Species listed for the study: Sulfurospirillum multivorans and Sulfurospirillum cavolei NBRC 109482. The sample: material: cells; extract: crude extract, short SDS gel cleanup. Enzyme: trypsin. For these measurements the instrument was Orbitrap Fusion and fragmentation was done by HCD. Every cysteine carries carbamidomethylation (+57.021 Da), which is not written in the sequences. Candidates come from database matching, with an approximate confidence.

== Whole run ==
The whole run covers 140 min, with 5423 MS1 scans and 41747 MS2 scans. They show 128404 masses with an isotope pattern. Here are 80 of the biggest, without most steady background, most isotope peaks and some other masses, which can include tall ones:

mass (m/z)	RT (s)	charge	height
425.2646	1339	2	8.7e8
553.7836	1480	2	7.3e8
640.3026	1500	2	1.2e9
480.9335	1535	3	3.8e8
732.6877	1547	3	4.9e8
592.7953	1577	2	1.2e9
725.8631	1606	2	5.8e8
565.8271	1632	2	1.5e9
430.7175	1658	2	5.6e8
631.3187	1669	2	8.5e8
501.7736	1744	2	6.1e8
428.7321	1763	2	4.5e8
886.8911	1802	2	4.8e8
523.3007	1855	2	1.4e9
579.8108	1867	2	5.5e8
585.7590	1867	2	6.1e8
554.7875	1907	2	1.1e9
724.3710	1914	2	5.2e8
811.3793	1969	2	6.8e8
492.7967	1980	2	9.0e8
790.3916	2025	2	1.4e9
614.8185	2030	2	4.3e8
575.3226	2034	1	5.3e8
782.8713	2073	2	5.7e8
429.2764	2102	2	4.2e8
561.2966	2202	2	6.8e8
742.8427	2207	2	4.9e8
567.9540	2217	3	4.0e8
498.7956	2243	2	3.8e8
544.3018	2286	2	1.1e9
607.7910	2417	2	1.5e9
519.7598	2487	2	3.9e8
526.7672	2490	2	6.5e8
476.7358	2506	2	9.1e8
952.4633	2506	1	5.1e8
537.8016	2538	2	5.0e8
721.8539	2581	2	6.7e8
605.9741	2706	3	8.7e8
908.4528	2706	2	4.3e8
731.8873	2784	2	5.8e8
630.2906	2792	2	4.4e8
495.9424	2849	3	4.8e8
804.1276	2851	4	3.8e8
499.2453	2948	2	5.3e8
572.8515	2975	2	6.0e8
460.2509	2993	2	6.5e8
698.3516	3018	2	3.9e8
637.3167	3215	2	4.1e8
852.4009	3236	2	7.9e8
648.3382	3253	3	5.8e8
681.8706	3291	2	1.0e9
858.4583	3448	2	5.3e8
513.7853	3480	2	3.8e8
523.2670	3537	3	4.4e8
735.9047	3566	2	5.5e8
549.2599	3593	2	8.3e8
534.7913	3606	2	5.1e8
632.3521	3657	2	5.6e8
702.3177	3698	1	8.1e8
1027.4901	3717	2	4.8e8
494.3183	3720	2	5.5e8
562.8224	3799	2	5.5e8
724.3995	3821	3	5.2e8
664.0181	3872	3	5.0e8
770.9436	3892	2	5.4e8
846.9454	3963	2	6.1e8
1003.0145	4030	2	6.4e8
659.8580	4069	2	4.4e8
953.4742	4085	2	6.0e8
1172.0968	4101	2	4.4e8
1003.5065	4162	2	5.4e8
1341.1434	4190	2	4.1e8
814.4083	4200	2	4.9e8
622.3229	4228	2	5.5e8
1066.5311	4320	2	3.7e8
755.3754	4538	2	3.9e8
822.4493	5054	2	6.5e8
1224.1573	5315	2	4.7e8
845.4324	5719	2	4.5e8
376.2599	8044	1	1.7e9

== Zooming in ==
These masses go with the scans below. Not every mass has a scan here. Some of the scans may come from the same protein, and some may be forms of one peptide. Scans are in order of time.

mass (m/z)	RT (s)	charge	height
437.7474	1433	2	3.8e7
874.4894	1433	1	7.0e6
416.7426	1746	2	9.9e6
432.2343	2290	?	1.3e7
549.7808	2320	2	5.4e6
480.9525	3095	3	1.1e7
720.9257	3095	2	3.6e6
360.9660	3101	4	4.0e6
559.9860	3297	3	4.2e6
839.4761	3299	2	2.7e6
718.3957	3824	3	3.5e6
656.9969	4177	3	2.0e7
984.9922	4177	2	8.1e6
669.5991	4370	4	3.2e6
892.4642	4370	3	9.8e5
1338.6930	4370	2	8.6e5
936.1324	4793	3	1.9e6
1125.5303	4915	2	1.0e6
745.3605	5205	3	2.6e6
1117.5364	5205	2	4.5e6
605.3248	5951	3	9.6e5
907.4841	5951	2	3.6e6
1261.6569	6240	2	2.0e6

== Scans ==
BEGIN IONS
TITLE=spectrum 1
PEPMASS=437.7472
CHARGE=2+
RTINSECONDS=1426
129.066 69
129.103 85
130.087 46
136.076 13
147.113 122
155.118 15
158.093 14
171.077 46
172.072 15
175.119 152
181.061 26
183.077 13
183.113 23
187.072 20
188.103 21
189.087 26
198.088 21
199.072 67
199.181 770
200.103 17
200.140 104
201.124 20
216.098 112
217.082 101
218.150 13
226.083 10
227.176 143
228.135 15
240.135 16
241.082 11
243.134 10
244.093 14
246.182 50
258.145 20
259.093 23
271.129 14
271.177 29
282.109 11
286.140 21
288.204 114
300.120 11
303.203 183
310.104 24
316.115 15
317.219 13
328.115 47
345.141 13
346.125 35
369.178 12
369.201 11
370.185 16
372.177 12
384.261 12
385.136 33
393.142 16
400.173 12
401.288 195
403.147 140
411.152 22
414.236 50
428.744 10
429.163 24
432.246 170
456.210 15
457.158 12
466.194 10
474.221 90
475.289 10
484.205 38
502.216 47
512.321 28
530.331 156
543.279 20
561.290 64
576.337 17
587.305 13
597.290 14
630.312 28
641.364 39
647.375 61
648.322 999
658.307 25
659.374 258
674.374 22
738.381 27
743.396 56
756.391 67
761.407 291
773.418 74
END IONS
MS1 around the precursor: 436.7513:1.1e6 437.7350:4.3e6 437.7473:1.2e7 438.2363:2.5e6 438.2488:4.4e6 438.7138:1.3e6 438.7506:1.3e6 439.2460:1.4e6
Peptide call: LLSEEGVK
Posterior probability: 0.99
Peak identities: 147.113 y1; 246.182 y2; 303.203 y3; 432.246 y4; 561.290 y5; 648.322 y6; 761.407 y7; 227.176 b2; 129.103 y1-H2O; 130.087 y1-NH3; 414.236 y4-H2O; 543.279 y5-H2O; 630.312 y6-H2O; 743.396 y7-H2O; 199.181 a2; 428.744 precursor-H2O++; 183.113 int(LS-H2O); 187.072 int(EG); 189.087 int(SE-CO); 199.072 int(SE-H2O); 201.124 int(LS); 217.082 int(SE); 241.082 int(EE-H2O); 259.093 int(EE); 286.140 int(EGV); 316.115 int(EEG); 328.115 int(SEE-H2O); 346.125 int(SEE); 403.147 int(SEEG)

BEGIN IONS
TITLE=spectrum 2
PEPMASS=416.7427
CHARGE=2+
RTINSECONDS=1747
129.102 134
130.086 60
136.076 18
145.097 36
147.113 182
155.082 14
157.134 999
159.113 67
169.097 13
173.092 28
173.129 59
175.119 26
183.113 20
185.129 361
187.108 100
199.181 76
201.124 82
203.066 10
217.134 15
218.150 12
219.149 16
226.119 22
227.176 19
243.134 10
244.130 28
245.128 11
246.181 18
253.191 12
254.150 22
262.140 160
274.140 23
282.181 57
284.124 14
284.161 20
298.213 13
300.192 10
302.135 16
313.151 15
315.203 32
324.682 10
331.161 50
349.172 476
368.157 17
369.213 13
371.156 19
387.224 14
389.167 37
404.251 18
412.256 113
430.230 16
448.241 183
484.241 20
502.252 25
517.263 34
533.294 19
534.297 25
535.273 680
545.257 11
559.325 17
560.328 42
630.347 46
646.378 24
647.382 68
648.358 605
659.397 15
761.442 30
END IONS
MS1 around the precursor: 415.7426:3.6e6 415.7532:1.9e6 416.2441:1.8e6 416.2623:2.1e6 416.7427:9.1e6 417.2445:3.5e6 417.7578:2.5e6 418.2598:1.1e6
Peptide call: ALISVSDK
Posterior probability: 0.99
Peak identities: 147.113 y1; 262.140 y2; 349.172 y3; 448.241 y4; 535.273 y5; 648.358 y6; 324.682 y6++; 761.442 y7; 185.129 b2; 298.213 b3; 129.102 y1-H2O; 130.086 y1-NH3; 244.130 y2-H2O; 331.161 y3-H2O; 430.230 y4-H2O; 517.263 y5-H2O; 630.347 y6-H2O; 157.134 a2; 159.113 int(SV-CO); 169.097 int(SV-H2O); 173.129 int(IS-CO); 183.113 int(IS-H2O); 187.108 int(SV); 199.181 int(LI-CO); 201.124 int(IS); 203.066 int(SD); 227.176 int(LI); 274.140 int(SVS); 282.181 int(ISV-H2O); 284.124 int(VSD-H2O); 300.192 int(ISV); 302.135 int(VSD); 387.224 int(ISVS); 389.167 int(SVSD)

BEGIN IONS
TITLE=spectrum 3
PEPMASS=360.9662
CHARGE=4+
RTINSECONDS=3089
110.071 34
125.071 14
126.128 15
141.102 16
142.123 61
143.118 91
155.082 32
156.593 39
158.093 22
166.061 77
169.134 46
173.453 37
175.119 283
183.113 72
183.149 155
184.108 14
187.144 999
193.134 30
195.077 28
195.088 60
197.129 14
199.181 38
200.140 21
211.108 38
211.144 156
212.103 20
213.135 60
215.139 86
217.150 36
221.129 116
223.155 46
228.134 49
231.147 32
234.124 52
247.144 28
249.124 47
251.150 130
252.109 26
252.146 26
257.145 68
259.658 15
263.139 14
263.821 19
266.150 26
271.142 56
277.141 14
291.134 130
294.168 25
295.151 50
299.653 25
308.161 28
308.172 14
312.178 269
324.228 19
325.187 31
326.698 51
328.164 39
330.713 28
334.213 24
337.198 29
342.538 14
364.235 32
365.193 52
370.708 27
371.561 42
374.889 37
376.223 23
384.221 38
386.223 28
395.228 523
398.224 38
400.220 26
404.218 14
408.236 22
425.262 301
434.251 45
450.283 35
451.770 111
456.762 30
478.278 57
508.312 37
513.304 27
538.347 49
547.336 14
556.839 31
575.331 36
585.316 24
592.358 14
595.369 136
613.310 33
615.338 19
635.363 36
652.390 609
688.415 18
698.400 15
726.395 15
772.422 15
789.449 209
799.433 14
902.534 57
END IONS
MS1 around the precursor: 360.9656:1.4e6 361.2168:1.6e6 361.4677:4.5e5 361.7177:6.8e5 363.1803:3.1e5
Peptide call: TLNPLIHGGILHR
Posterior probability: 0.99
Peak identities: 175.119 y1; 312.178 y2; 156.593 y2++; 425.262 y3; 213.135 y3++; 538.347 y4; 595.369 y5; 326.698 y6++; 263.821 y7+++; 902.534 y8; 451.770 y8++; 508.312 y9++; 556.839 y10++; 371.561 y10+++; 215.139 b2; 158.093 y1-NH3; 294.168 y2-H2O; 295.151 y2-NH3; 408.236 y3-NH3; 635.363 y6-NH3; 197.129 b2-H2O; 187.144 a2; 183.149 int(PL-CO); 184.108 int(NP-CO); 195.088 int(HG); 200.140 int(LN-CO); 211.144 int(PL); 212.103 int(NP); 223.155 int(IH-CO); 228.134 int(LN); 251.150 int(IH); 252.109 int(HGG); 308.172 int(IHG); 324.228 int(PLI); 325.187 int(LNP); 364.235 int(LIH); 365.193 int(IHGG); 575.331 int(PLIHGG); 110.071 imm H

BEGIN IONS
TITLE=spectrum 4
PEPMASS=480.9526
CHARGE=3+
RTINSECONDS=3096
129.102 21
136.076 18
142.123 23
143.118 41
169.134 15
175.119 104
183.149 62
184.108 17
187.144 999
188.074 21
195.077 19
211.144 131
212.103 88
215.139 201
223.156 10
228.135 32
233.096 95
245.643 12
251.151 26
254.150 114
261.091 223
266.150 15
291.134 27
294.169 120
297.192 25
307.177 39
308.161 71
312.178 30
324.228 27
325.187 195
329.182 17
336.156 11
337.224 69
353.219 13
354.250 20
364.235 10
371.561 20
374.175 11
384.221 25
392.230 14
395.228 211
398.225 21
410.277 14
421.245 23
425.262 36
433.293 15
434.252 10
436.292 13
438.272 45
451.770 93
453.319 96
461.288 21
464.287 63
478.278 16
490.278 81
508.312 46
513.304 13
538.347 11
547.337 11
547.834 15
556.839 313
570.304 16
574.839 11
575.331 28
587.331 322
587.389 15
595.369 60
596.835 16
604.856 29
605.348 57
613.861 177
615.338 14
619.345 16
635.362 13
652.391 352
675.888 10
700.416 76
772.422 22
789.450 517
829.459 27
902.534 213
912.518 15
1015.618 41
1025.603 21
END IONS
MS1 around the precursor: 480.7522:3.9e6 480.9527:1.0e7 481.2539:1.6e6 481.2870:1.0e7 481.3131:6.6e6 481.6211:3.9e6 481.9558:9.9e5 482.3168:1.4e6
Same neutral mass as scan 3, in a different charge state and at about the same time. Recurring here: scan 3's y3, y4, y5, y8, y8++, y9++, y10++ and y10+++.
Peptide call: TLNPLIHGGILHR
Posterior probability: 0.99
Peak identities: 175.119 y1; 312.178 y2; 425.262 y3; 538.347 y4; 595.369 y5; 902.534 y8; 451.770 y8++; 1015.618 y9; 508.312 y9++; 556.839 y10++; 371.561 y10+++; 613.861 y11++; 215.139 b2; 329.182 b3; 294.169 y2-H2O; 635.362 y6-NH3; 605.348 y11-NH3++; 829.459 b8-NH3; 187.144 a2; 183.149 int(PL-CO); 184.108 int(NP-CO); 211.144 int(PL); 212.103 int(NP); 223.156 int(IH-CO); 228.135 int(LN); 251.151 int(IH); 324.228 int(PLI); 325.187 int(LNP); 364.235 int(LIH); 438.272 int(LNPL); 461.288 int(PLIH); 575.331 int(PLIHGG)

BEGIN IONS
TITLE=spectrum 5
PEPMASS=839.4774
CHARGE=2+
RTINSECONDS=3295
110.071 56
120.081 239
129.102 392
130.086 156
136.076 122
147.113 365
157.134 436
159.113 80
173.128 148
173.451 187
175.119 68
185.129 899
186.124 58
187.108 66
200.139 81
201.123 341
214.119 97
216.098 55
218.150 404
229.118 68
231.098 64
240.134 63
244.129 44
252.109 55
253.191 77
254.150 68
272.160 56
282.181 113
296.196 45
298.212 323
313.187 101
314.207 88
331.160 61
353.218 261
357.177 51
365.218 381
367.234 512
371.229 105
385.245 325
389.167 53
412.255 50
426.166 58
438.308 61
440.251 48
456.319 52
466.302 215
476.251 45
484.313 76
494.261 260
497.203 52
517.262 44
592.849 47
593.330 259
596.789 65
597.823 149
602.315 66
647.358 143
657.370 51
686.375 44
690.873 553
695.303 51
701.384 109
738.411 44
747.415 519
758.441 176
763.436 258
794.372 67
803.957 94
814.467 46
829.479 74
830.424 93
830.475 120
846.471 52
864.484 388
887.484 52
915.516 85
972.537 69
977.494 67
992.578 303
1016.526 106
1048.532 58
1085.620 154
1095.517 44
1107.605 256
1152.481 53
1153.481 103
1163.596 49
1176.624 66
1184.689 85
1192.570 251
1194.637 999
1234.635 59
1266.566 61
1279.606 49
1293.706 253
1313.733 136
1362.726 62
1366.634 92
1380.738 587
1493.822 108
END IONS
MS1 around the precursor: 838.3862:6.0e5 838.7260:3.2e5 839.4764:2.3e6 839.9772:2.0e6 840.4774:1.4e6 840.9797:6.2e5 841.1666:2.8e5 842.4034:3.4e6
Against scan 2, this peptide measures about 845.47 Da heavier. Recurring here: that scan's b2, b3 and y1. Moved by the same mass: that scan's y2 to 1107.605 (y10 here), y3 to 1194.637 (y11 here), y4 to 1293.706 (y12 here), y5 to 1380.738 (y13 here), y6 to 1493.822 (y14 here).
Peptide call: ALISVSDKTGIVEFAK
Posterior probability: 0.99
Peak identities: 147.113 y1; 218.150 y2; 365.218 y3; 494.261 y4; 593.330 y5; 763.436 y7; 864.484 y8; 992.578 y9; 1107.605 y10; 1194.637 y11; 597.823 y11++; 1293.706 y12; 647.358 y12++; 1380.738 y13; 690.873 y13++; 1493.822 y14; 747.415 y14++; 803.957 y15++; 185.129 b2; 298.212 b3; 385.245 b4; 484.313 b5; 686.375 b7; 814.467 b8; 915.516 b9; 972.537 b10; 1085.620 b11; 1184.689 b12; 592.849 b12++; 1313.733 b13; 657.370 b13++; 129.102 y1-H2O; 130.086 y1-NH3; 200.139 y2-H2O; 201.123 y2-NH3; 476.251 y4-H2O; 846.471 y8-H2O; 1176.624 y11-H2O; 1362.726 y13-H2O; 738.411 y14-H2O++; 367.234 b4-H2O; 466.302 b5-H2O; 157.134 a2; 456.319 a5; 830.475 precursor-H2O++; 159.113 int(SV-CO); 187.108 int(SV); 229.118 int(VE); 244.129 int(DK); 254.150 int(TGI-H2O); 272.160 int(TGI); 331.160 int(SDK); 371.229 int(TGIV); 389.167 int(SVSD); 120.081 imm F
Another precursor seems to contribute: SIISSPGMIVCSDVSK, charge 2, m/z 840.42; its peaks: 314.207 b3; 695.303 y6; 794.372 y7; 1095.517 y10; 1192.570 y11; 1279.606 y12; 1366.634 y13

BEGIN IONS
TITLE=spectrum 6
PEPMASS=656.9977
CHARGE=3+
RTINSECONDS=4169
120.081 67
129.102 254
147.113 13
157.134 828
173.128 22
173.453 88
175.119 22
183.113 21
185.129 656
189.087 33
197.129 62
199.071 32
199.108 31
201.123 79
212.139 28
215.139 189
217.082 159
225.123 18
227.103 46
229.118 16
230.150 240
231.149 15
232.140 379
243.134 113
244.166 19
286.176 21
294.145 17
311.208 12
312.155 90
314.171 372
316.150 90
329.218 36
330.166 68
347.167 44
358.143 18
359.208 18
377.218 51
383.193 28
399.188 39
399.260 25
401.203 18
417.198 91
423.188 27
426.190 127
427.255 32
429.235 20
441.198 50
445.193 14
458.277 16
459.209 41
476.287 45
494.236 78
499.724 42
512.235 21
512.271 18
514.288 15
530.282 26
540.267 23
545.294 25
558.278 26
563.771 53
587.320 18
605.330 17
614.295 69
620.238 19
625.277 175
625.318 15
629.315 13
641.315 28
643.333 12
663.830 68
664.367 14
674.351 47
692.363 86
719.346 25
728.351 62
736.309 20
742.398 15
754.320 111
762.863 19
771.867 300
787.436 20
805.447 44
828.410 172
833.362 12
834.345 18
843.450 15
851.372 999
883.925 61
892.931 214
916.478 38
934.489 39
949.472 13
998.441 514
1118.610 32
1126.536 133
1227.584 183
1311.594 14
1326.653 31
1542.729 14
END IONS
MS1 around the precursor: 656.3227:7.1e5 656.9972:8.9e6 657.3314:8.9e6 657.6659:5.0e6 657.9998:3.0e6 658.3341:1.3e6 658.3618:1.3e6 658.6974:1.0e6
Peptide call: ALEISEVTKFPEMFDGR
Posterior probability: 0.99
Peak identities: 175.119 y1; 232.140 y2; 347.167 y3; 494.236 y4; 625.277 y5; 754.320 y6; 851.372 y7; 426.190 y7++; 998.441 y8; 499.724 y8++; 1126.536 y9; 563.771 y9++; 1227.584 y10; 614.295 y10++; 1326.653 y11; 663.830 y11++; 728.351 y12++; 1542.729 y13; 771.867 y13++; 828.410 y14++; 892.931 y15++; 949.472 y16++; 185.129 b2; 314.171 b3; 427.255 b4; 514.288 b5; 643.333 b6; 742.398 b7; 843.450 b8; 1118.610 b10; 736.309 y6-H2O; 833.362 y7-H2O; 834.345 y7-NH3; 719.346 y12-H2O++; 762.863 y13-H2O++; 883.925 y15-H2O++; 625.318 b6-H2O; 157.134 a2; 286.176 a3; 399.260 a4; 173.128 int(IS-CO); 183.113 int(IS-H2O); 189.087 int(SE-CO); 199.071 int(SE-H2O); 199.108 int(PE-CO); 201.123 int(IS); 212.139 int(TK-H2O); 215.139 int(LE-CO); 217.082 int(SE); 225.123 int(LE-H2O); 227.103 int(PE); 229.118 int(EV); 230.150 int(TK); 243.134 int(LE); 311.208 int(VTK-H2O); 312.155 int(EIS-H2O); 316.150 int(SEV); 329.218 int(VTK); 330.166 int(EIS); 358.143 int(PEM); 359.208 int(TKF-H2O); 377.218 int(TKF); 417.198 int(SEVT); 429.235 int(ISEV); 459.209 int(EISE); 476.287 int(VTKF); 620.238 int(PEMFD); 120.081 imm F

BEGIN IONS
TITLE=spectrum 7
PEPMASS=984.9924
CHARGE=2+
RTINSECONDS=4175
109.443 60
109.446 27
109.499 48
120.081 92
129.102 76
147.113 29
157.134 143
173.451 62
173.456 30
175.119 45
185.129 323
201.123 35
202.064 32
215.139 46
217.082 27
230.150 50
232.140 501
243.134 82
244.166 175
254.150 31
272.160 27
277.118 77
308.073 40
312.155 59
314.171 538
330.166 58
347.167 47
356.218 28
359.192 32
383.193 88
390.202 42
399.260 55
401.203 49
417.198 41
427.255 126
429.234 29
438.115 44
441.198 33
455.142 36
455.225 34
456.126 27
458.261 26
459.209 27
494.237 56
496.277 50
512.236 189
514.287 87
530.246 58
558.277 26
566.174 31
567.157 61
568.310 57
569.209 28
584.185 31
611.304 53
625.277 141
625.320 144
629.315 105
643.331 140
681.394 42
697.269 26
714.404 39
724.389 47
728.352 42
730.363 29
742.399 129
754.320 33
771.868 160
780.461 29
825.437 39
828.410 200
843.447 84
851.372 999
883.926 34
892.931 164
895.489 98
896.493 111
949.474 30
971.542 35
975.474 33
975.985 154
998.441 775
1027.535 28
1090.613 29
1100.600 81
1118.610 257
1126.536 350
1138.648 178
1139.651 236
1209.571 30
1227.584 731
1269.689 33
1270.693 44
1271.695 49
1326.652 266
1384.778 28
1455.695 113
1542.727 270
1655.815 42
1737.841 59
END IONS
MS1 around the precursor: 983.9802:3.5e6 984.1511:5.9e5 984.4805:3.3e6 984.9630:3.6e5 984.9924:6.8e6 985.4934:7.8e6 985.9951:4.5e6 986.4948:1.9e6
The same neutral mass as scan 6, in a different charge state and at about the same time. Recurring here: scan 6's y10, y11, y12++, y13, y13++, y14++, y15++ and y16++.
Peptide call: ALEISEVTKFPEMFDGR
Posterior probability: 0.99
Peak identities: 175.119 y1; 232.140 y2; 347.167 y3; 494.237 y4; 625.277 y5; 754.320 y6; 851.372 y7; 998.441 y8; 1126.536 y9; 1227.584 y10; 1326.652 y11; 1455.695 y12; 728.352 y12++; 1542.727 y13; 771.868 y13++; 1655.815 y14; 828.410 y14++; 892.931 y15++; 949.474 y16++; 185.129 b2; 314.171 b3; 427.255 b4; 514.287 b5; 643.331 b6; 742.399 b7; 843.447 b8; 971.542 b9; 1118.610 b10; 1737.841 b15; 1209.571 y10-H2O; 883.926 y15-H2O++; 496.277 b5-H2O; 625.320 b6-H2O; 724.389 b7-H2O; 825.437 b8-H2O; 1100.600 b10-H2O; 157.134 a2; 399.260 a4; 714.404 a7; 1090.613 a10; 975.985 precursor-H2O++; 201.123 int(IS); 215.139 int(LE-CO); 217.082 int(SE); 230.150 int(TK); 243.134 int(LE); 312.155 int(EIS-H2O); 330.166 int(EIS); 356.218 int(LEI); 417.198 int(SEVT); 429.234 int(ISEV); 458.261 int(EVTK); 459.209 int(EISE); 120.081 imm F

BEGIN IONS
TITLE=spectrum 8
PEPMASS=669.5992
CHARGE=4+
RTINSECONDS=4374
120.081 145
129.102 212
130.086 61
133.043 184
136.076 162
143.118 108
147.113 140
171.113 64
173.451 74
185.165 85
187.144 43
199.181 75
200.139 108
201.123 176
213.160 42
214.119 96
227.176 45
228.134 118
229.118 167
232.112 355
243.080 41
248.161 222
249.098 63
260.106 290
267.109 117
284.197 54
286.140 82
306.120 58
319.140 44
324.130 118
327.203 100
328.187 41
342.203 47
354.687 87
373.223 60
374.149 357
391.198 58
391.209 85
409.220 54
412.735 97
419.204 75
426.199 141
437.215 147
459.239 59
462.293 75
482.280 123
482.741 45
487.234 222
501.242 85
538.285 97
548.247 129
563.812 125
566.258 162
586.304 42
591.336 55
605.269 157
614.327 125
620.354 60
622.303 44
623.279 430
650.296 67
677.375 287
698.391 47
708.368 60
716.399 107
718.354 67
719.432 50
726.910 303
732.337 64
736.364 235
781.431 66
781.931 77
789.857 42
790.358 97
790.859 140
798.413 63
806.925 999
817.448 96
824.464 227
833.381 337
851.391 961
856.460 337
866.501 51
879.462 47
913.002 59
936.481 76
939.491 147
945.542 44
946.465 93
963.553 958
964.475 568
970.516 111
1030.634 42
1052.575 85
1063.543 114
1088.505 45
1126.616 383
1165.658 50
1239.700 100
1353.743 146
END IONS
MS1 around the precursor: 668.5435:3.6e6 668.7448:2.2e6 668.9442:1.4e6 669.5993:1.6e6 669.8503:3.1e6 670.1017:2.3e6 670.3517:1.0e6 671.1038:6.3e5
Peptide call: EHGIEGIDLVCVNLYPFKETITK
Posterior probability: 0.99
Peak identities: 147.113 y1; 248.161 y2; 462.293 y4; 591.336 y5; 719.432 y6; 866.501 y7; 963.553 y8; 482.280 y8++; 1126.616 y9; 563.812 y9++; 1239.700 y10; 620.354 y10++; 1353.743 y11; 677.375 y11++; 726.910 y12++; 806.925 y13++; 538.285 y13+++; 856.460 y14++; 913.002 y15++; 970.516 y16++; 267.109 b2; 324.130 b3; 437.215 b4; 566.258 b5; 623.279 b6; 736.364 b7; 851.391 b8; 426.199 b8++; 964.475 b9; 482.741 b9++; 1063.543 b10; 129.102 y1-H2O; 130.086 y1-NH3; 945.542 y8-H2O; 798.413 y13-NH3++; 249.098 b2-H2O; 306.120 b3-H2O; 419.204 b4-H2O; 548.247 b5-H2O; 605.269 b6-H2O; 718.354 b7-H2O; 833.381 b8-H2O; 946.465 b9-H2O; 409.220 a4; 708.368 a7; 936.481 a9; 143.118 int(GI-CO); 171.113 int(GI); 185.165 int(LV-CO); 200.139 int(NL-CO); 201.123 int(ID-CO); 213.160 int(LV); 214.119 int(VN); 228.134 int(NL); 229.118 int(ID); 232.112 int(VC-CO); 260.106 int(VC); 286.140 int(GID); 327.203 int(VNL); 328.187 int(DLV); 342.203 int(IDL); 373.223 int(PFK); 374.149 int(CVN); 391.198 int(NLY); 487.234 int(CVNL); 716.399 int(PFKETI); 120.081 imm F; 133.043 imm C(cam); 136.076 imm Y

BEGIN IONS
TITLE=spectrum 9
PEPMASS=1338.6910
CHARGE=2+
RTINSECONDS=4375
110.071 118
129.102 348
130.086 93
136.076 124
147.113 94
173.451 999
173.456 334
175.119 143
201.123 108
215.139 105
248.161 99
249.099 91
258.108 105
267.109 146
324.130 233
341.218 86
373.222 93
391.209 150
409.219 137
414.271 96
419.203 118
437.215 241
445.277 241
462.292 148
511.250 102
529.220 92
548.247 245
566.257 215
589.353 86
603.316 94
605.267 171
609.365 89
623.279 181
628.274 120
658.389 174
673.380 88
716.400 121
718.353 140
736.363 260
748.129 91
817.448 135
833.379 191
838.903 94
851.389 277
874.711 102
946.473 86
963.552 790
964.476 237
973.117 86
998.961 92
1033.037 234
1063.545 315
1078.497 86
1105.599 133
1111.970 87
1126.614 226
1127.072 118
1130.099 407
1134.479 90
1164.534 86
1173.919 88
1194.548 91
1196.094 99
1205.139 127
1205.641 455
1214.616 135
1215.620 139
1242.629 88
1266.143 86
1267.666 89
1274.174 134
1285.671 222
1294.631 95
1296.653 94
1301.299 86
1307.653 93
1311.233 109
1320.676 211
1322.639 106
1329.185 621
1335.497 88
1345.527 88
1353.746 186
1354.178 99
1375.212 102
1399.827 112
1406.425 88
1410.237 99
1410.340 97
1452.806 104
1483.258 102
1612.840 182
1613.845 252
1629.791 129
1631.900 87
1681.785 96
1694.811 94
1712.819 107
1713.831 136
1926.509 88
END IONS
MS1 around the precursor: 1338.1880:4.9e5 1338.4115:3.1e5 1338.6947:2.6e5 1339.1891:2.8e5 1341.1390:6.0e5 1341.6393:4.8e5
Peptide call: EHGIEGIDLVCVNLYPFKETITK picked at isotope +1
Posterior probability: 0.99
Peak identities: 147.113 y1; 248.161 y2; 462.292 y4; 963.552 y8; 1126.614 y9; 1353.746 y11; 1452.806 y12; 1612.840 y13; 1205.139 y21++; 267.109 b2; 324.130 b3; 437.215 b4; 566.257 b5; 623.279 b6; 736.363 b7; 851.389 b8; 964.476 b9; 1063.545 b10; 1322.639 b12; 1712.819 b15; 1214.616 b21++; 129.102 y1-H2O; 130.086 y1-NH3; 249.099 b2-H2O; 419.203 b4-H2O; 548.247 b5-H2O; 605.267 b6-H2O; 718.353 b7-H2O; 833.379 b8-H2O; 1694.811 b15-H2O; 409.219 a4; 1329.185 precursor-H2O++; 215.139 int(TI); 373.222 int(PFK); 603.316 int(PFKET); 716.400 int(PFKETI); 110.071 imm H; 136.076 imm Y; 1205.641 y21++ isotope; 1613.845 y13 isotope; 1713.831 b15 isotope

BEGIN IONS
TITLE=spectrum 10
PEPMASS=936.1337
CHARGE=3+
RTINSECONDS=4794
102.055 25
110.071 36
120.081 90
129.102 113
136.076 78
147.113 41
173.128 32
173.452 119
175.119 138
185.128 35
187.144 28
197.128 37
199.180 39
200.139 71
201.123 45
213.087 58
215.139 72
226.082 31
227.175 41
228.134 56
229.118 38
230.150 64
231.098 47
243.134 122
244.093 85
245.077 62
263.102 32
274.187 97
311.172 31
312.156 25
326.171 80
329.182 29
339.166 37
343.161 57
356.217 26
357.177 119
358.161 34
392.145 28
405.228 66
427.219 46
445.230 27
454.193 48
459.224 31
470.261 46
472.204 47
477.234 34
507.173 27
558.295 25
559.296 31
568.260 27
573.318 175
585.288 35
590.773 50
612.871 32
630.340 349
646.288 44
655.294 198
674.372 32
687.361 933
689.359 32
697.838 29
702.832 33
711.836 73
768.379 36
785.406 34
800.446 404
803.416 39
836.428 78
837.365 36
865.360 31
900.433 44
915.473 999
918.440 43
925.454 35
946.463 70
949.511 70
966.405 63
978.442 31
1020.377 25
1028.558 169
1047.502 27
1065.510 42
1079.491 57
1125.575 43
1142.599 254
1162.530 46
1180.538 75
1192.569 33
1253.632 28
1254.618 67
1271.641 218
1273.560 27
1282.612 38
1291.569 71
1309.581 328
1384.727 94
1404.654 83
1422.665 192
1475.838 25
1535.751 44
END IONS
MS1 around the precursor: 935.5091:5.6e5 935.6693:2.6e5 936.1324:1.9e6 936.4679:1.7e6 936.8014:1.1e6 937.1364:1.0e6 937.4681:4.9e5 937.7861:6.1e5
Peptide call: ETITKTEDFDEIIENIDIGGPAMVR
Posterior probability: 0.99
Peak identities: 175.119 y1; 274.187 y2; 405.228 y3; 630.340 y6; 687.361 y7; 800.446 y8; 915.473 y9; 1028.558 y10; 1142.599 y11; 1271.641 y12; 1384.727 y13; 231.098 b2; 445.230 b4; 674.372 b6; 803.416 b7; 918.440 b8; 1065.510 b9; 1180.538 b10; 590.773 b10++; 1309.581 b11; 655.294 b11++; 1422.665 b12; 711.836 b12++; 1535.751 b13; 768.379 b13++; 946.463 b16++; 1125.575 y11-NH3; 1253.632 y12-H2O; 1254.618 y12-NH3; 213.087 b2-H2O; 326.171 b3-H2O; 427.219 b4-H2O; 785.406 b7-H2O; 900.433 b8-H2O; 1047.502 b9-H2O; 1162.530 b10-H2O; 1291.569 b11-H2O; 646.288 b11-H2O++; 1404.654 b12-H2O; 702.832 b12-H2O++; 1192.569 b22-H2O++; 102.055 a1; 187.144 int(TI-CO); 197.128 int(TI-H2O); 199.180 int(II-CO); 200.139 int(NI-CO); 201.123 int(ID-CO); 215.139 int(TI); 226.082 int(EN-H2O); 227.175 int(II); 228.134 int(NI); 229.118 int(ID); 230.150 int(TK); 243.134 int(EI); 244.093 int(EN); 245.077 int(ED); 263.102 int(DF); 339.166 int(IEN-H2O); 343.161 int(NID); 356.217 int(EII); 357.177 int(IEN); 358.161 int(DEI); 392.145 int(EDF); 470.261 int(IIEN); 472.204 int(ENID); 507.173 int(EDFD); 120.081 imm F

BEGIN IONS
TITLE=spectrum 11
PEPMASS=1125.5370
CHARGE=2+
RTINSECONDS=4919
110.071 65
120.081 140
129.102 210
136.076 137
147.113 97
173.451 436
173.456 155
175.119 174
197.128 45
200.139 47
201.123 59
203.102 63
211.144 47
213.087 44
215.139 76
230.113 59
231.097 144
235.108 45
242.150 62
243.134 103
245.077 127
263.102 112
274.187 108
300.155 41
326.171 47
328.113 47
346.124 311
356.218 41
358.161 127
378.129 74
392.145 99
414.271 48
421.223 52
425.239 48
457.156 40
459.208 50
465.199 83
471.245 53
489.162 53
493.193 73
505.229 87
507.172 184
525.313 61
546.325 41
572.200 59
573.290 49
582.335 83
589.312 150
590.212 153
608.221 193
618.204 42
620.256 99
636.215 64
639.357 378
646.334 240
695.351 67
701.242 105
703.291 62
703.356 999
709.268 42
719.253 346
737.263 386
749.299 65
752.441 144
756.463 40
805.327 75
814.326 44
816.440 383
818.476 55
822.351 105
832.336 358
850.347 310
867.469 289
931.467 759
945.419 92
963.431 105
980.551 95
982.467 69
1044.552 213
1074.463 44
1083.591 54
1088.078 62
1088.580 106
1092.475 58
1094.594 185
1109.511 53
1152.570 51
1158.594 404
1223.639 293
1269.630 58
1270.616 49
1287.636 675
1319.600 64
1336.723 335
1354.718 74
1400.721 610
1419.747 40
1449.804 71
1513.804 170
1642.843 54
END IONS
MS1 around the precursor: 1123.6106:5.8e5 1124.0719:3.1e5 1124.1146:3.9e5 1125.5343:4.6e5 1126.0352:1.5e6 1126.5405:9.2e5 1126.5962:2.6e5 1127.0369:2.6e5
Peptide call: TEDFDEIIENIDIGGPAM[Oxidation]VR
Posterior probability: 0.99
Peak identities: 175.119 y1; 274.187 y2; 421.223 y3; 589.312 y5; 646.334 y6; 703.356 y7; 816.440 y8; 931.467 y9; 1044.552 y10; 1158.594 y11; 1287.636 y12; 1400.721 y13; 1513.804 y14; 1642.843 y15; 231.097 b2; 346.124 b3; 493.193 b4; 608.221 b5; 737.263 b6; 850.347 b7; 963.431 b8; 1092.475 b9; 1319.600 b11; 525.313 y5-CH4SO; 582.335 y6-CH4SO; 639.357 y7-CH4SO; 752.441 y8-CH4SO; 867.469 y9-CH4SO; 980.551 y10-CH4SO; 1094.594 y11-CH4SO; 1223.639 y12-CH4SO; 1269.630 y12-H2O; 1270.616 y12-NH3; 1336.723 y13-CH4SO; 1449.804 y14-CH4SO; 213.087 b2-H2O; 328.113 b3-H2O; 590.212 b5-H2O; 719.253 b6-H2O; 832.336 b7-H2O; 945.419 b8-H2O; 1074.463 b9-H2O; 203.102 a2; 465.199 a4; 709.268 a6; 822.351 a7; 215.139 int(EI-CO); 235.108 int(DF-CO); 243.134 int(EI); 245.077 int(ED); 263.102 int(DF); 356.218 int(EII); 358.161 int(DEI); 378.129 int(DFD); 392.145 int(EDF); 471.245 int(DEII); 505.229 int(FDEI); 507.172 int(EDFD); 120.081 imm F

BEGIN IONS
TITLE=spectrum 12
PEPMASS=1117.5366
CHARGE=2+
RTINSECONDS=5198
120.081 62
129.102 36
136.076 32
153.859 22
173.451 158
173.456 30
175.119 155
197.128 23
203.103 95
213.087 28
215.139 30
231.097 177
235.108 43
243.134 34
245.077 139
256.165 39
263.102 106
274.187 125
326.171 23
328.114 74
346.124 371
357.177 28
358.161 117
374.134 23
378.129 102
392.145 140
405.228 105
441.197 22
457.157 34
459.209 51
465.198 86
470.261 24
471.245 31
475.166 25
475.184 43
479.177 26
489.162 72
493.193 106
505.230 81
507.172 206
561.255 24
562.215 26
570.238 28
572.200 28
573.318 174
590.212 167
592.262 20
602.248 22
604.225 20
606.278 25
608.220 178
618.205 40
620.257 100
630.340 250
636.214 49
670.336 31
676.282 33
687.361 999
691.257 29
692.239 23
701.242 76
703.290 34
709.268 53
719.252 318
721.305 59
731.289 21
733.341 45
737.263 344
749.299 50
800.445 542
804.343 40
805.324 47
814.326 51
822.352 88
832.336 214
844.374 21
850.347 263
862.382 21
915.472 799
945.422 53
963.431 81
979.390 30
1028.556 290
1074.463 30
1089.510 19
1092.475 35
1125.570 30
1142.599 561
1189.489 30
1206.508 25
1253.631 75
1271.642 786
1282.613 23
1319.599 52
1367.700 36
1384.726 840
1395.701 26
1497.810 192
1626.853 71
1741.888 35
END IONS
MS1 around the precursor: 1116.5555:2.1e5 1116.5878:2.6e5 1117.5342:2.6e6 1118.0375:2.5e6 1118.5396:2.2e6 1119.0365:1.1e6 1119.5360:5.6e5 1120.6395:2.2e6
Relative to scan 11, the neutral mass is about 16.00 Da lighter. Shared peaks include scan 11's b5, b6, b7, b8, b9, b11, y1 and y2. Shifted by that mass: scan 11's y3 to 405.228, y5 to 573.318, y6 to 630.340, y7 to 687.361, y8 to 800.445.
Peptide call: TEDFDEIIENIDIGGPAMVR
Posterior probability: 0.99
Peak identities: 175.119 y1; 274.187 y2; 405.228 y3; 573.318 y5; 630.340 y6; 687.361 y7; 800.445 y8; 915.472 y9; 1028.556 y10; 1142.599 y11; 1271.642 y12; 1384.726 y13; 1497.810 y14; 1626.853 y15; 1741.888 y16; 231.097 b2; 346.124 b3; 493.193 b4; 608.220 b5; 737.263 b6; 850.347 b7; 963.431 b8; 1092.475 b9; 1206.508 b10; 1319.599 b11; 670.336 y7-NH3; 1125.570 y11-NH3; 1253.631 y12-H2O; 1367.700 y13-NH3; 213.087 b2-H2O; 328.114 b3-H2O; 475.184 b4-H2O; 590.212 b5-H2O; 719.252 b6-H2O; 832.336 b7-H2O; 945.422 b8-H2O; 1074.463 b9-H2O; 1189.489 b10-NH3; 203.103 a2; 465.198 a4; 709.268 a6; 822.352 a7; 215.139 int(EI-CO); 235.108 int(DF-CO); 243.134 int(EI); 245.077 int(ED); 263.102 int(DF); 357.177 int(IEN); 358.161 int(DEI); 374.134 int(EDF-H2O); 378.129 int(DFD); 392.145 int(EDF); 470.261 int(IIEN); 471.245 int(DEII); 505.230 int(FDEI); 507.172 int(EDFD); 120.081 imm F

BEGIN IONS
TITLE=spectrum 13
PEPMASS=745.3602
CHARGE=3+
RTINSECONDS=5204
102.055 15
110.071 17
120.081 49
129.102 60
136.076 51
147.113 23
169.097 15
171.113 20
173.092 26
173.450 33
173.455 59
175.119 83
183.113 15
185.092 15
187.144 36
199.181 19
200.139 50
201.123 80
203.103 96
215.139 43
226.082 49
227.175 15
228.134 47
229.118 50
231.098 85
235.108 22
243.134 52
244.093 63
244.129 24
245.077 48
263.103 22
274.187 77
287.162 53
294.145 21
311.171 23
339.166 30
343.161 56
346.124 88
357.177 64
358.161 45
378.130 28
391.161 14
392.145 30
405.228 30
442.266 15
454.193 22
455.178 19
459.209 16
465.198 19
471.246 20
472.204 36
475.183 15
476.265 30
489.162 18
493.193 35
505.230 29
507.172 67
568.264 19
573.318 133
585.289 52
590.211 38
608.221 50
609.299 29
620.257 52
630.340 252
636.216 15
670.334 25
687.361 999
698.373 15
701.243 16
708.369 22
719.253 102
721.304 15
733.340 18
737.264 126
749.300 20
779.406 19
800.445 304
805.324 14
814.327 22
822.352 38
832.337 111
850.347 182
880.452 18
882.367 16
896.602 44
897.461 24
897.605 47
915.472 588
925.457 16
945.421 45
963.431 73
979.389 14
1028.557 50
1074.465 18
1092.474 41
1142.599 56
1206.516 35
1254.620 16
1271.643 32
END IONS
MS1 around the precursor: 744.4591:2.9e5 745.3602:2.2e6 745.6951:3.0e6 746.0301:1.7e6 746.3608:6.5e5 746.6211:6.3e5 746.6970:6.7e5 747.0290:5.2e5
Same neutral mass as scan 12, at another charge and at about the same time. The peaks in common include scan 12's y5, y6, y7, y8, y9, y10, y11 and y12.
Peptide call: TEDFDEIIENIDIGGPAMVR
Posterior probability: 0.99
Peak identities: 175.119 y1; 274.187 y2; 405.228 y3; 476.265 y4; 573.318 y5; 287.162 y5++; 630.340 y6; 687.361 y7; 800.445 y8; 915.472 y9; 1028.557 y10; 1142.599 y11; 1271.643 y12; 231.098 b2; 346.124 b3; 493.193 b4; 608.221 b5; 737.264 b6; 850.347 b7; 963.431 b8; 1092.474 b9; 1206.516 b10; 670.334 y7-NH3; 897.461 y9-H2O; 1254.620 y12-NH3; 475.183 b4-H2O; 590.211 b5-H2O; 719.253 b6-H2O; 832.337 b7-H2O; 945.421 b8-H2O; 1074.465 b9-H2O; 203.103 a2; 465.198 a4; 822.352 a7; 169.097 int(PA); 171.113 int(IG); 199.181 int(II-CO); 200.139 int(NI-CO); 201.123 int(ID-CO); 215.139 int(EI-CO); 226.082 int(EN-H2O); 227.175 int(II); 228.134 int(NI); 229.118 int(ID); 235.108 int(DF-CO); 243.134 int(EI); 244.093 int(EN); 245.077 int(ED); 263.103 int(DF); 339.166 int(IEN-H2O); 343.161 int(NID); 357.177 int(IEN); 358.161 int(DEI); 378.130 int(DFD); 392.145 int(EDF); 471.246 int(DEII); 472.204 int(ENID); 505.230 int(FDEI); 507.172 int(EDFD); 102.055 imm E; 120.081 imm F

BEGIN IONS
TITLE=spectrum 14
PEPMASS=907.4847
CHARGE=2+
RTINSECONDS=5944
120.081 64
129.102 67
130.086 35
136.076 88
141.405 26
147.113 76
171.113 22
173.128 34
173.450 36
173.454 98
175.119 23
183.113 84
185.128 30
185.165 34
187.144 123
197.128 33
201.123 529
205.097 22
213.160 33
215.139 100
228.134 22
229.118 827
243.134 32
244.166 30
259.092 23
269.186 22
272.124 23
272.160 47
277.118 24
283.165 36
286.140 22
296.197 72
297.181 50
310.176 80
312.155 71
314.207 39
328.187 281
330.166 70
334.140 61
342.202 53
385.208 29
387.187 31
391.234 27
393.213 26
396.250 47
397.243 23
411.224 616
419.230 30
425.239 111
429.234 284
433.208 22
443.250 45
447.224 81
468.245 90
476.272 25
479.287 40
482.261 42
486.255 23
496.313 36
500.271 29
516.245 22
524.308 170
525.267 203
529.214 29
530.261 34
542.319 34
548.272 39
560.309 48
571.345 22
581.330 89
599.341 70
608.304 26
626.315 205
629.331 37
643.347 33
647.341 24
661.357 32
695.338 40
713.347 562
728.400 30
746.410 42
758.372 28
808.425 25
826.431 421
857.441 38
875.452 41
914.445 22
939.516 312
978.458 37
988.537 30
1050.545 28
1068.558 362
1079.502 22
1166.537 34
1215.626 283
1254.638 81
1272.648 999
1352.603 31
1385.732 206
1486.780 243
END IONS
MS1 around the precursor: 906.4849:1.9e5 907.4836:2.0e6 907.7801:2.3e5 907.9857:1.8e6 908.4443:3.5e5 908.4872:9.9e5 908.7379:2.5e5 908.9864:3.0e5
Peptide call: DLVTLGFEIISTGGTYK
Posterior probability: 0.99
Peak identities: 147.113 y1; 310.176 y2; 411.224 y3; 468.245 y4; 525.267 y5; 626.315 y6; 713.347 y7; 826.431 y8; 939.516 y9; 1068.558 y10; 1215.626 y11; 1272.648 y12; 1385.732 y13; 1486.780 y14; 229.118 b2; 328.187 b3; 429.234 b4; 542.319 b5; 599.341 b6; 746.410 b7; 875.452 b8; 988.537 b9; 129.102 y1-H2O; 130.086 y1-NH3; 393.213 y3-H2O; 608.304 y6-H2O; 695.338 y7-H2O; 808.425 y8-H2O; 1050.545 y10-H2O; 1254.638 y12-H2O; 524.308 b5-H2O; 581.330 b6-H2O; 728.400 b7-H2O; 857.441 b8-H2O; 201.123 a2; 571.345 a6; 171.113 int(LG); 185.165 int(LV-CO); 187.144 int(TL-CO); 197.128 int(TL-H2O); 205.097 int(GF); 213.160 int(LV); 215.139 int(TL); 243.134 int(EI); 272.160 int(TLG); 277.118 int(FE); 296.197 int(LVT-H2O); 314.207 int(LVT); 334.140 int(GFE); 419.230 int(TLGF); 443.250 int(EIIS); 447.224 int(LGFE); 120.081 imm F; 136.076 imm Y

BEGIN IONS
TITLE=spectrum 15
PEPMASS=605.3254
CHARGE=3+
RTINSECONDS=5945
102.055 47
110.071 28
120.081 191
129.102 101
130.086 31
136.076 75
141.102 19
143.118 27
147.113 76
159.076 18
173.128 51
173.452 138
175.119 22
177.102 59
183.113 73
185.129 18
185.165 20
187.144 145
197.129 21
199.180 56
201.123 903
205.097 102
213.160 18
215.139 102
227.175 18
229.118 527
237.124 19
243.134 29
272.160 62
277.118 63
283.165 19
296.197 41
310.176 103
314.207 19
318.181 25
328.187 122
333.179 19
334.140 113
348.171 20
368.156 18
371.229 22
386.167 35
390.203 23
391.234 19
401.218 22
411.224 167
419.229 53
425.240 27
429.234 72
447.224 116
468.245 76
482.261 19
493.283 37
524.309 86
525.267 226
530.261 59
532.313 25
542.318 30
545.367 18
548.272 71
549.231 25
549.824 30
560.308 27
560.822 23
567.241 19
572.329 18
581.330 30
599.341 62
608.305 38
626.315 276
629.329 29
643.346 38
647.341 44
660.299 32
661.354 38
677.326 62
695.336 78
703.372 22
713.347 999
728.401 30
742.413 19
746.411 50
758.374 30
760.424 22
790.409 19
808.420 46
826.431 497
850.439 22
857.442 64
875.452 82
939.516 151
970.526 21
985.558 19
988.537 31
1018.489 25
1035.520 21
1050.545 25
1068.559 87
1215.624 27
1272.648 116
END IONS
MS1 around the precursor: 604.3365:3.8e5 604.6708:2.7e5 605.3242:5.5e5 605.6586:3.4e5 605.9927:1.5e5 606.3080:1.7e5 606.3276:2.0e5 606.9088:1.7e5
Same neutral mass as scan 14, in a different charge state and at about the same time. Recurring here: scan 14's y5, y6, y7, y8, y9, y10, y11 and y12.
Peptide call: DLVTLGFEIISTGGTYK
Posterior probability: 0.99
Peak identities: 147.113 y1; 310.176 y2; 411.224 y3; 468.245 y4; 525.267 y5; 626.315 y6; 713.347 y7; 826.431 y8; 939.516 y9; 1068.559 y10; 1215.624 y11; 1272.648 y12; 229.118 b2; 328.187 b3; 429.234 b4; 542.318 b5; 599.341 b6; 746.411 b7; 875.452 b8; 988.537 b9; 129.102 y1-H2O; 130.086 y1-NH3; 695.336 y7-H2O; 348.171 y7-H2O++; 808.420 y8-H2O; 1050.545 y10-H2O; 524.309 b5-H2O; 581.330 b6-H2O; 728.401 b7-H2O; 857.442 b8-H2O; 970.526 b9-H2O; 201.123 a2; 159.076 int(TG); 177.102 int(GF-CO); 185.165 int(LV-CO); 187.144 int(TL-CO); 197.129 int(TL-H2O); 199.180 int(II-CO); 205.097 int(GF); 213.160 int(LV); 215.139 int(TL); 227.175 int(II); 243.134 int(EI); 272.160 int(TLG); 277.118 int(FE); 296.197 int(LVT-H2O); 314.207 int(LVT); 318.181 int(LGF); 334.140 int(GFE); 371.229 int(VTLG); 390.203 int(FEI); 419.229 int(TLGF); 447.224 int(LGFE); 102.055 imm E; 120.081 imm F; 136.076 imm Y
Another precursor seems to contribute: LHSHLLNIGLACEVTGNYNAFMHIFR, charge 5, m/z 606.31; its peaks: 175.119 y1; 572.329 y4; 703.372 y5; 850.439 y6; 985.558 b9; 1035.520 y8

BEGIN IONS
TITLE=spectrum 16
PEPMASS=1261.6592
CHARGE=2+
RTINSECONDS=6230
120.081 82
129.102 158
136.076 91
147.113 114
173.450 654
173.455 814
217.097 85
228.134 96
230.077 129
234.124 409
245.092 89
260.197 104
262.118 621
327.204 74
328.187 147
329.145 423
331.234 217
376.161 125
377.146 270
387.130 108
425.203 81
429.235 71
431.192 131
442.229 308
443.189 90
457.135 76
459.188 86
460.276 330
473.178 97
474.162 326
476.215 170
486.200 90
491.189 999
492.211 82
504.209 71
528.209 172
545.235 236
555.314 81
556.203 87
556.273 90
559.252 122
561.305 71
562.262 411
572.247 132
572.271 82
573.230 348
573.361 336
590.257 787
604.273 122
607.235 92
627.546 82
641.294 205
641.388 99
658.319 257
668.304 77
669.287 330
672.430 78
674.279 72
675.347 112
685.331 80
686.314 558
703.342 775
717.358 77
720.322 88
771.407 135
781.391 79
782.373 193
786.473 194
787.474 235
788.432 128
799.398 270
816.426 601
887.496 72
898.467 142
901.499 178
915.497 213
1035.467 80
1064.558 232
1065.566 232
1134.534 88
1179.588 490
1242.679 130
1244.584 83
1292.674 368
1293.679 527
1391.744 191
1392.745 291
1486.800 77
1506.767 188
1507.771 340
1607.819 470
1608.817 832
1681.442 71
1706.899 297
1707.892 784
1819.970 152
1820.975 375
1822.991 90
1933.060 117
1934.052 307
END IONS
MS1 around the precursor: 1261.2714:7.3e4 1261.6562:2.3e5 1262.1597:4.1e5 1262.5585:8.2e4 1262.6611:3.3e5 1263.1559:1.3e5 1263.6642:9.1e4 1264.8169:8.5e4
Peptide call: NFNDVLIVTDVLDYDNVIEALK
Posterior probability: 0.99
Peak identities: 147.113 y1; 260.197 y2; 331.234 y3; 460.276 y4; 573.361 y5; 672.430 y6; 786.473 y7; 901.499 y8; 1064.558 y9; 1179.588 y10; 1292.674 y11; 1391.744 y12; 1506.767 y13; 1607.819 y14; 1706.899 y15; 1819.970 y16; 1933.060 y17; 262.118 b2; 376.161 b3; 491.189 b4; 590.257 b5; 703.342 b6; 816.426 b7; 915.497 b8; 129.102 y1-H2O; 1065.566 y19-NH3++; 245.092 b2-NH3; 473.178 b4-H2O; 474.162 b4-NH3; 572.247 b5-H2O; 573.230 b5-NH3; 685.331 b6-H2O; 686.314 b6-NH3; 799.398 b7-NH3; 898.467 b8-NH3; 234.124 a2; 562.262 a5; 675.347 a6; 788.432 a7; 887.496 a8; 230.077 int(ND); 327.204 int(NVI); 328.187 int(DVL); 329.145 int(NDV); 377.146 int(FND); 429.235 int(IVTD); 442.229 int(NDVL); 476.215 int(FNDV); 492.211 int(YDNV); 120.081 imm F; 136.076 imm Y; 1293.679 y11 isotope; 1392.745 y12 isotope; 1507.771 y13 isotope; 1608.817 y14 isotope

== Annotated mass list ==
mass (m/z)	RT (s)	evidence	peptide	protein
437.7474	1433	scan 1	LLSEEGVK	purH
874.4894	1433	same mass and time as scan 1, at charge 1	LLSEEGVK	purH
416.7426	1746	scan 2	ALISVSDK	purH
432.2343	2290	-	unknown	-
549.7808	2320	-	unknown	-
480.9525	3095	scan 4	TLNPLIHGGILHR	purH
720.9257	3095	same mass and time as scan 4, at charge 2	TLNPLIHGGILHR	purH
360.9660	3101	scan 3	TLNPLIHGGILHR	purH
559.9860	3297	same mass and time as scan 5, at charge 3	ALISVSDKTGIVEFAK	purH
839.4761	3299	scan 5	ALISVSDKTGIVEFAK	purH
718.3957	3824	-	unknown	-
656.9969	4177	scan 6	ALEISEVTKFPEMFDGR	purH
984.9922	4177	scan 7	ALEISEVTKFPEMFDGR	purH
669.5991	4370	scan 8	EHGIEGIDLVCVNLYPFKETITK	purH
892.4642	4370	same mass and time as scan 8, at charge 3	EHGIEGIDLVCVNLYPFKETITK	purH
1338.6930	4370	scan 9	EHGIEGIDLVCVNLYPFKETITK picked at isotope +1	purH
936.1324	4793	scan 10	ETITKTEDFDEIIENIDIGGPAMVR	purH
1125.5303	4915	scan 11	TEDFDEIIENIDIGGPAM[Oxidation]VR	purH
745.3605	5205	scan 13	TEDFDEIIENIDIGGPAMVR	purH
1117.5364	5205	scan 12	TEDFDEIIENIDIGGPAMVR	purH
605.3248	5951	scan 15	DLVTLGFEIISTGGTYK	purH
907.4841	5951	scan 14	DLVTLGFEIISTGGTYK	purH
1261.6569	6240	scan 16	NFNDVLIVTDVLDYDNVIEALK	purH

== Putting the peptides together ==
- Scans 1, 2, 3, 4, 5, 6, 7, 8, 9, 10, 11, 12, 13, 14, 15 and 16: 10 peptides of Bifunctional purine biosynthesis protein PurH (purH, A0AA86AM24). These scans cover residues 3-60, 63-75, 87-129 and 134-155 of its 510 residues.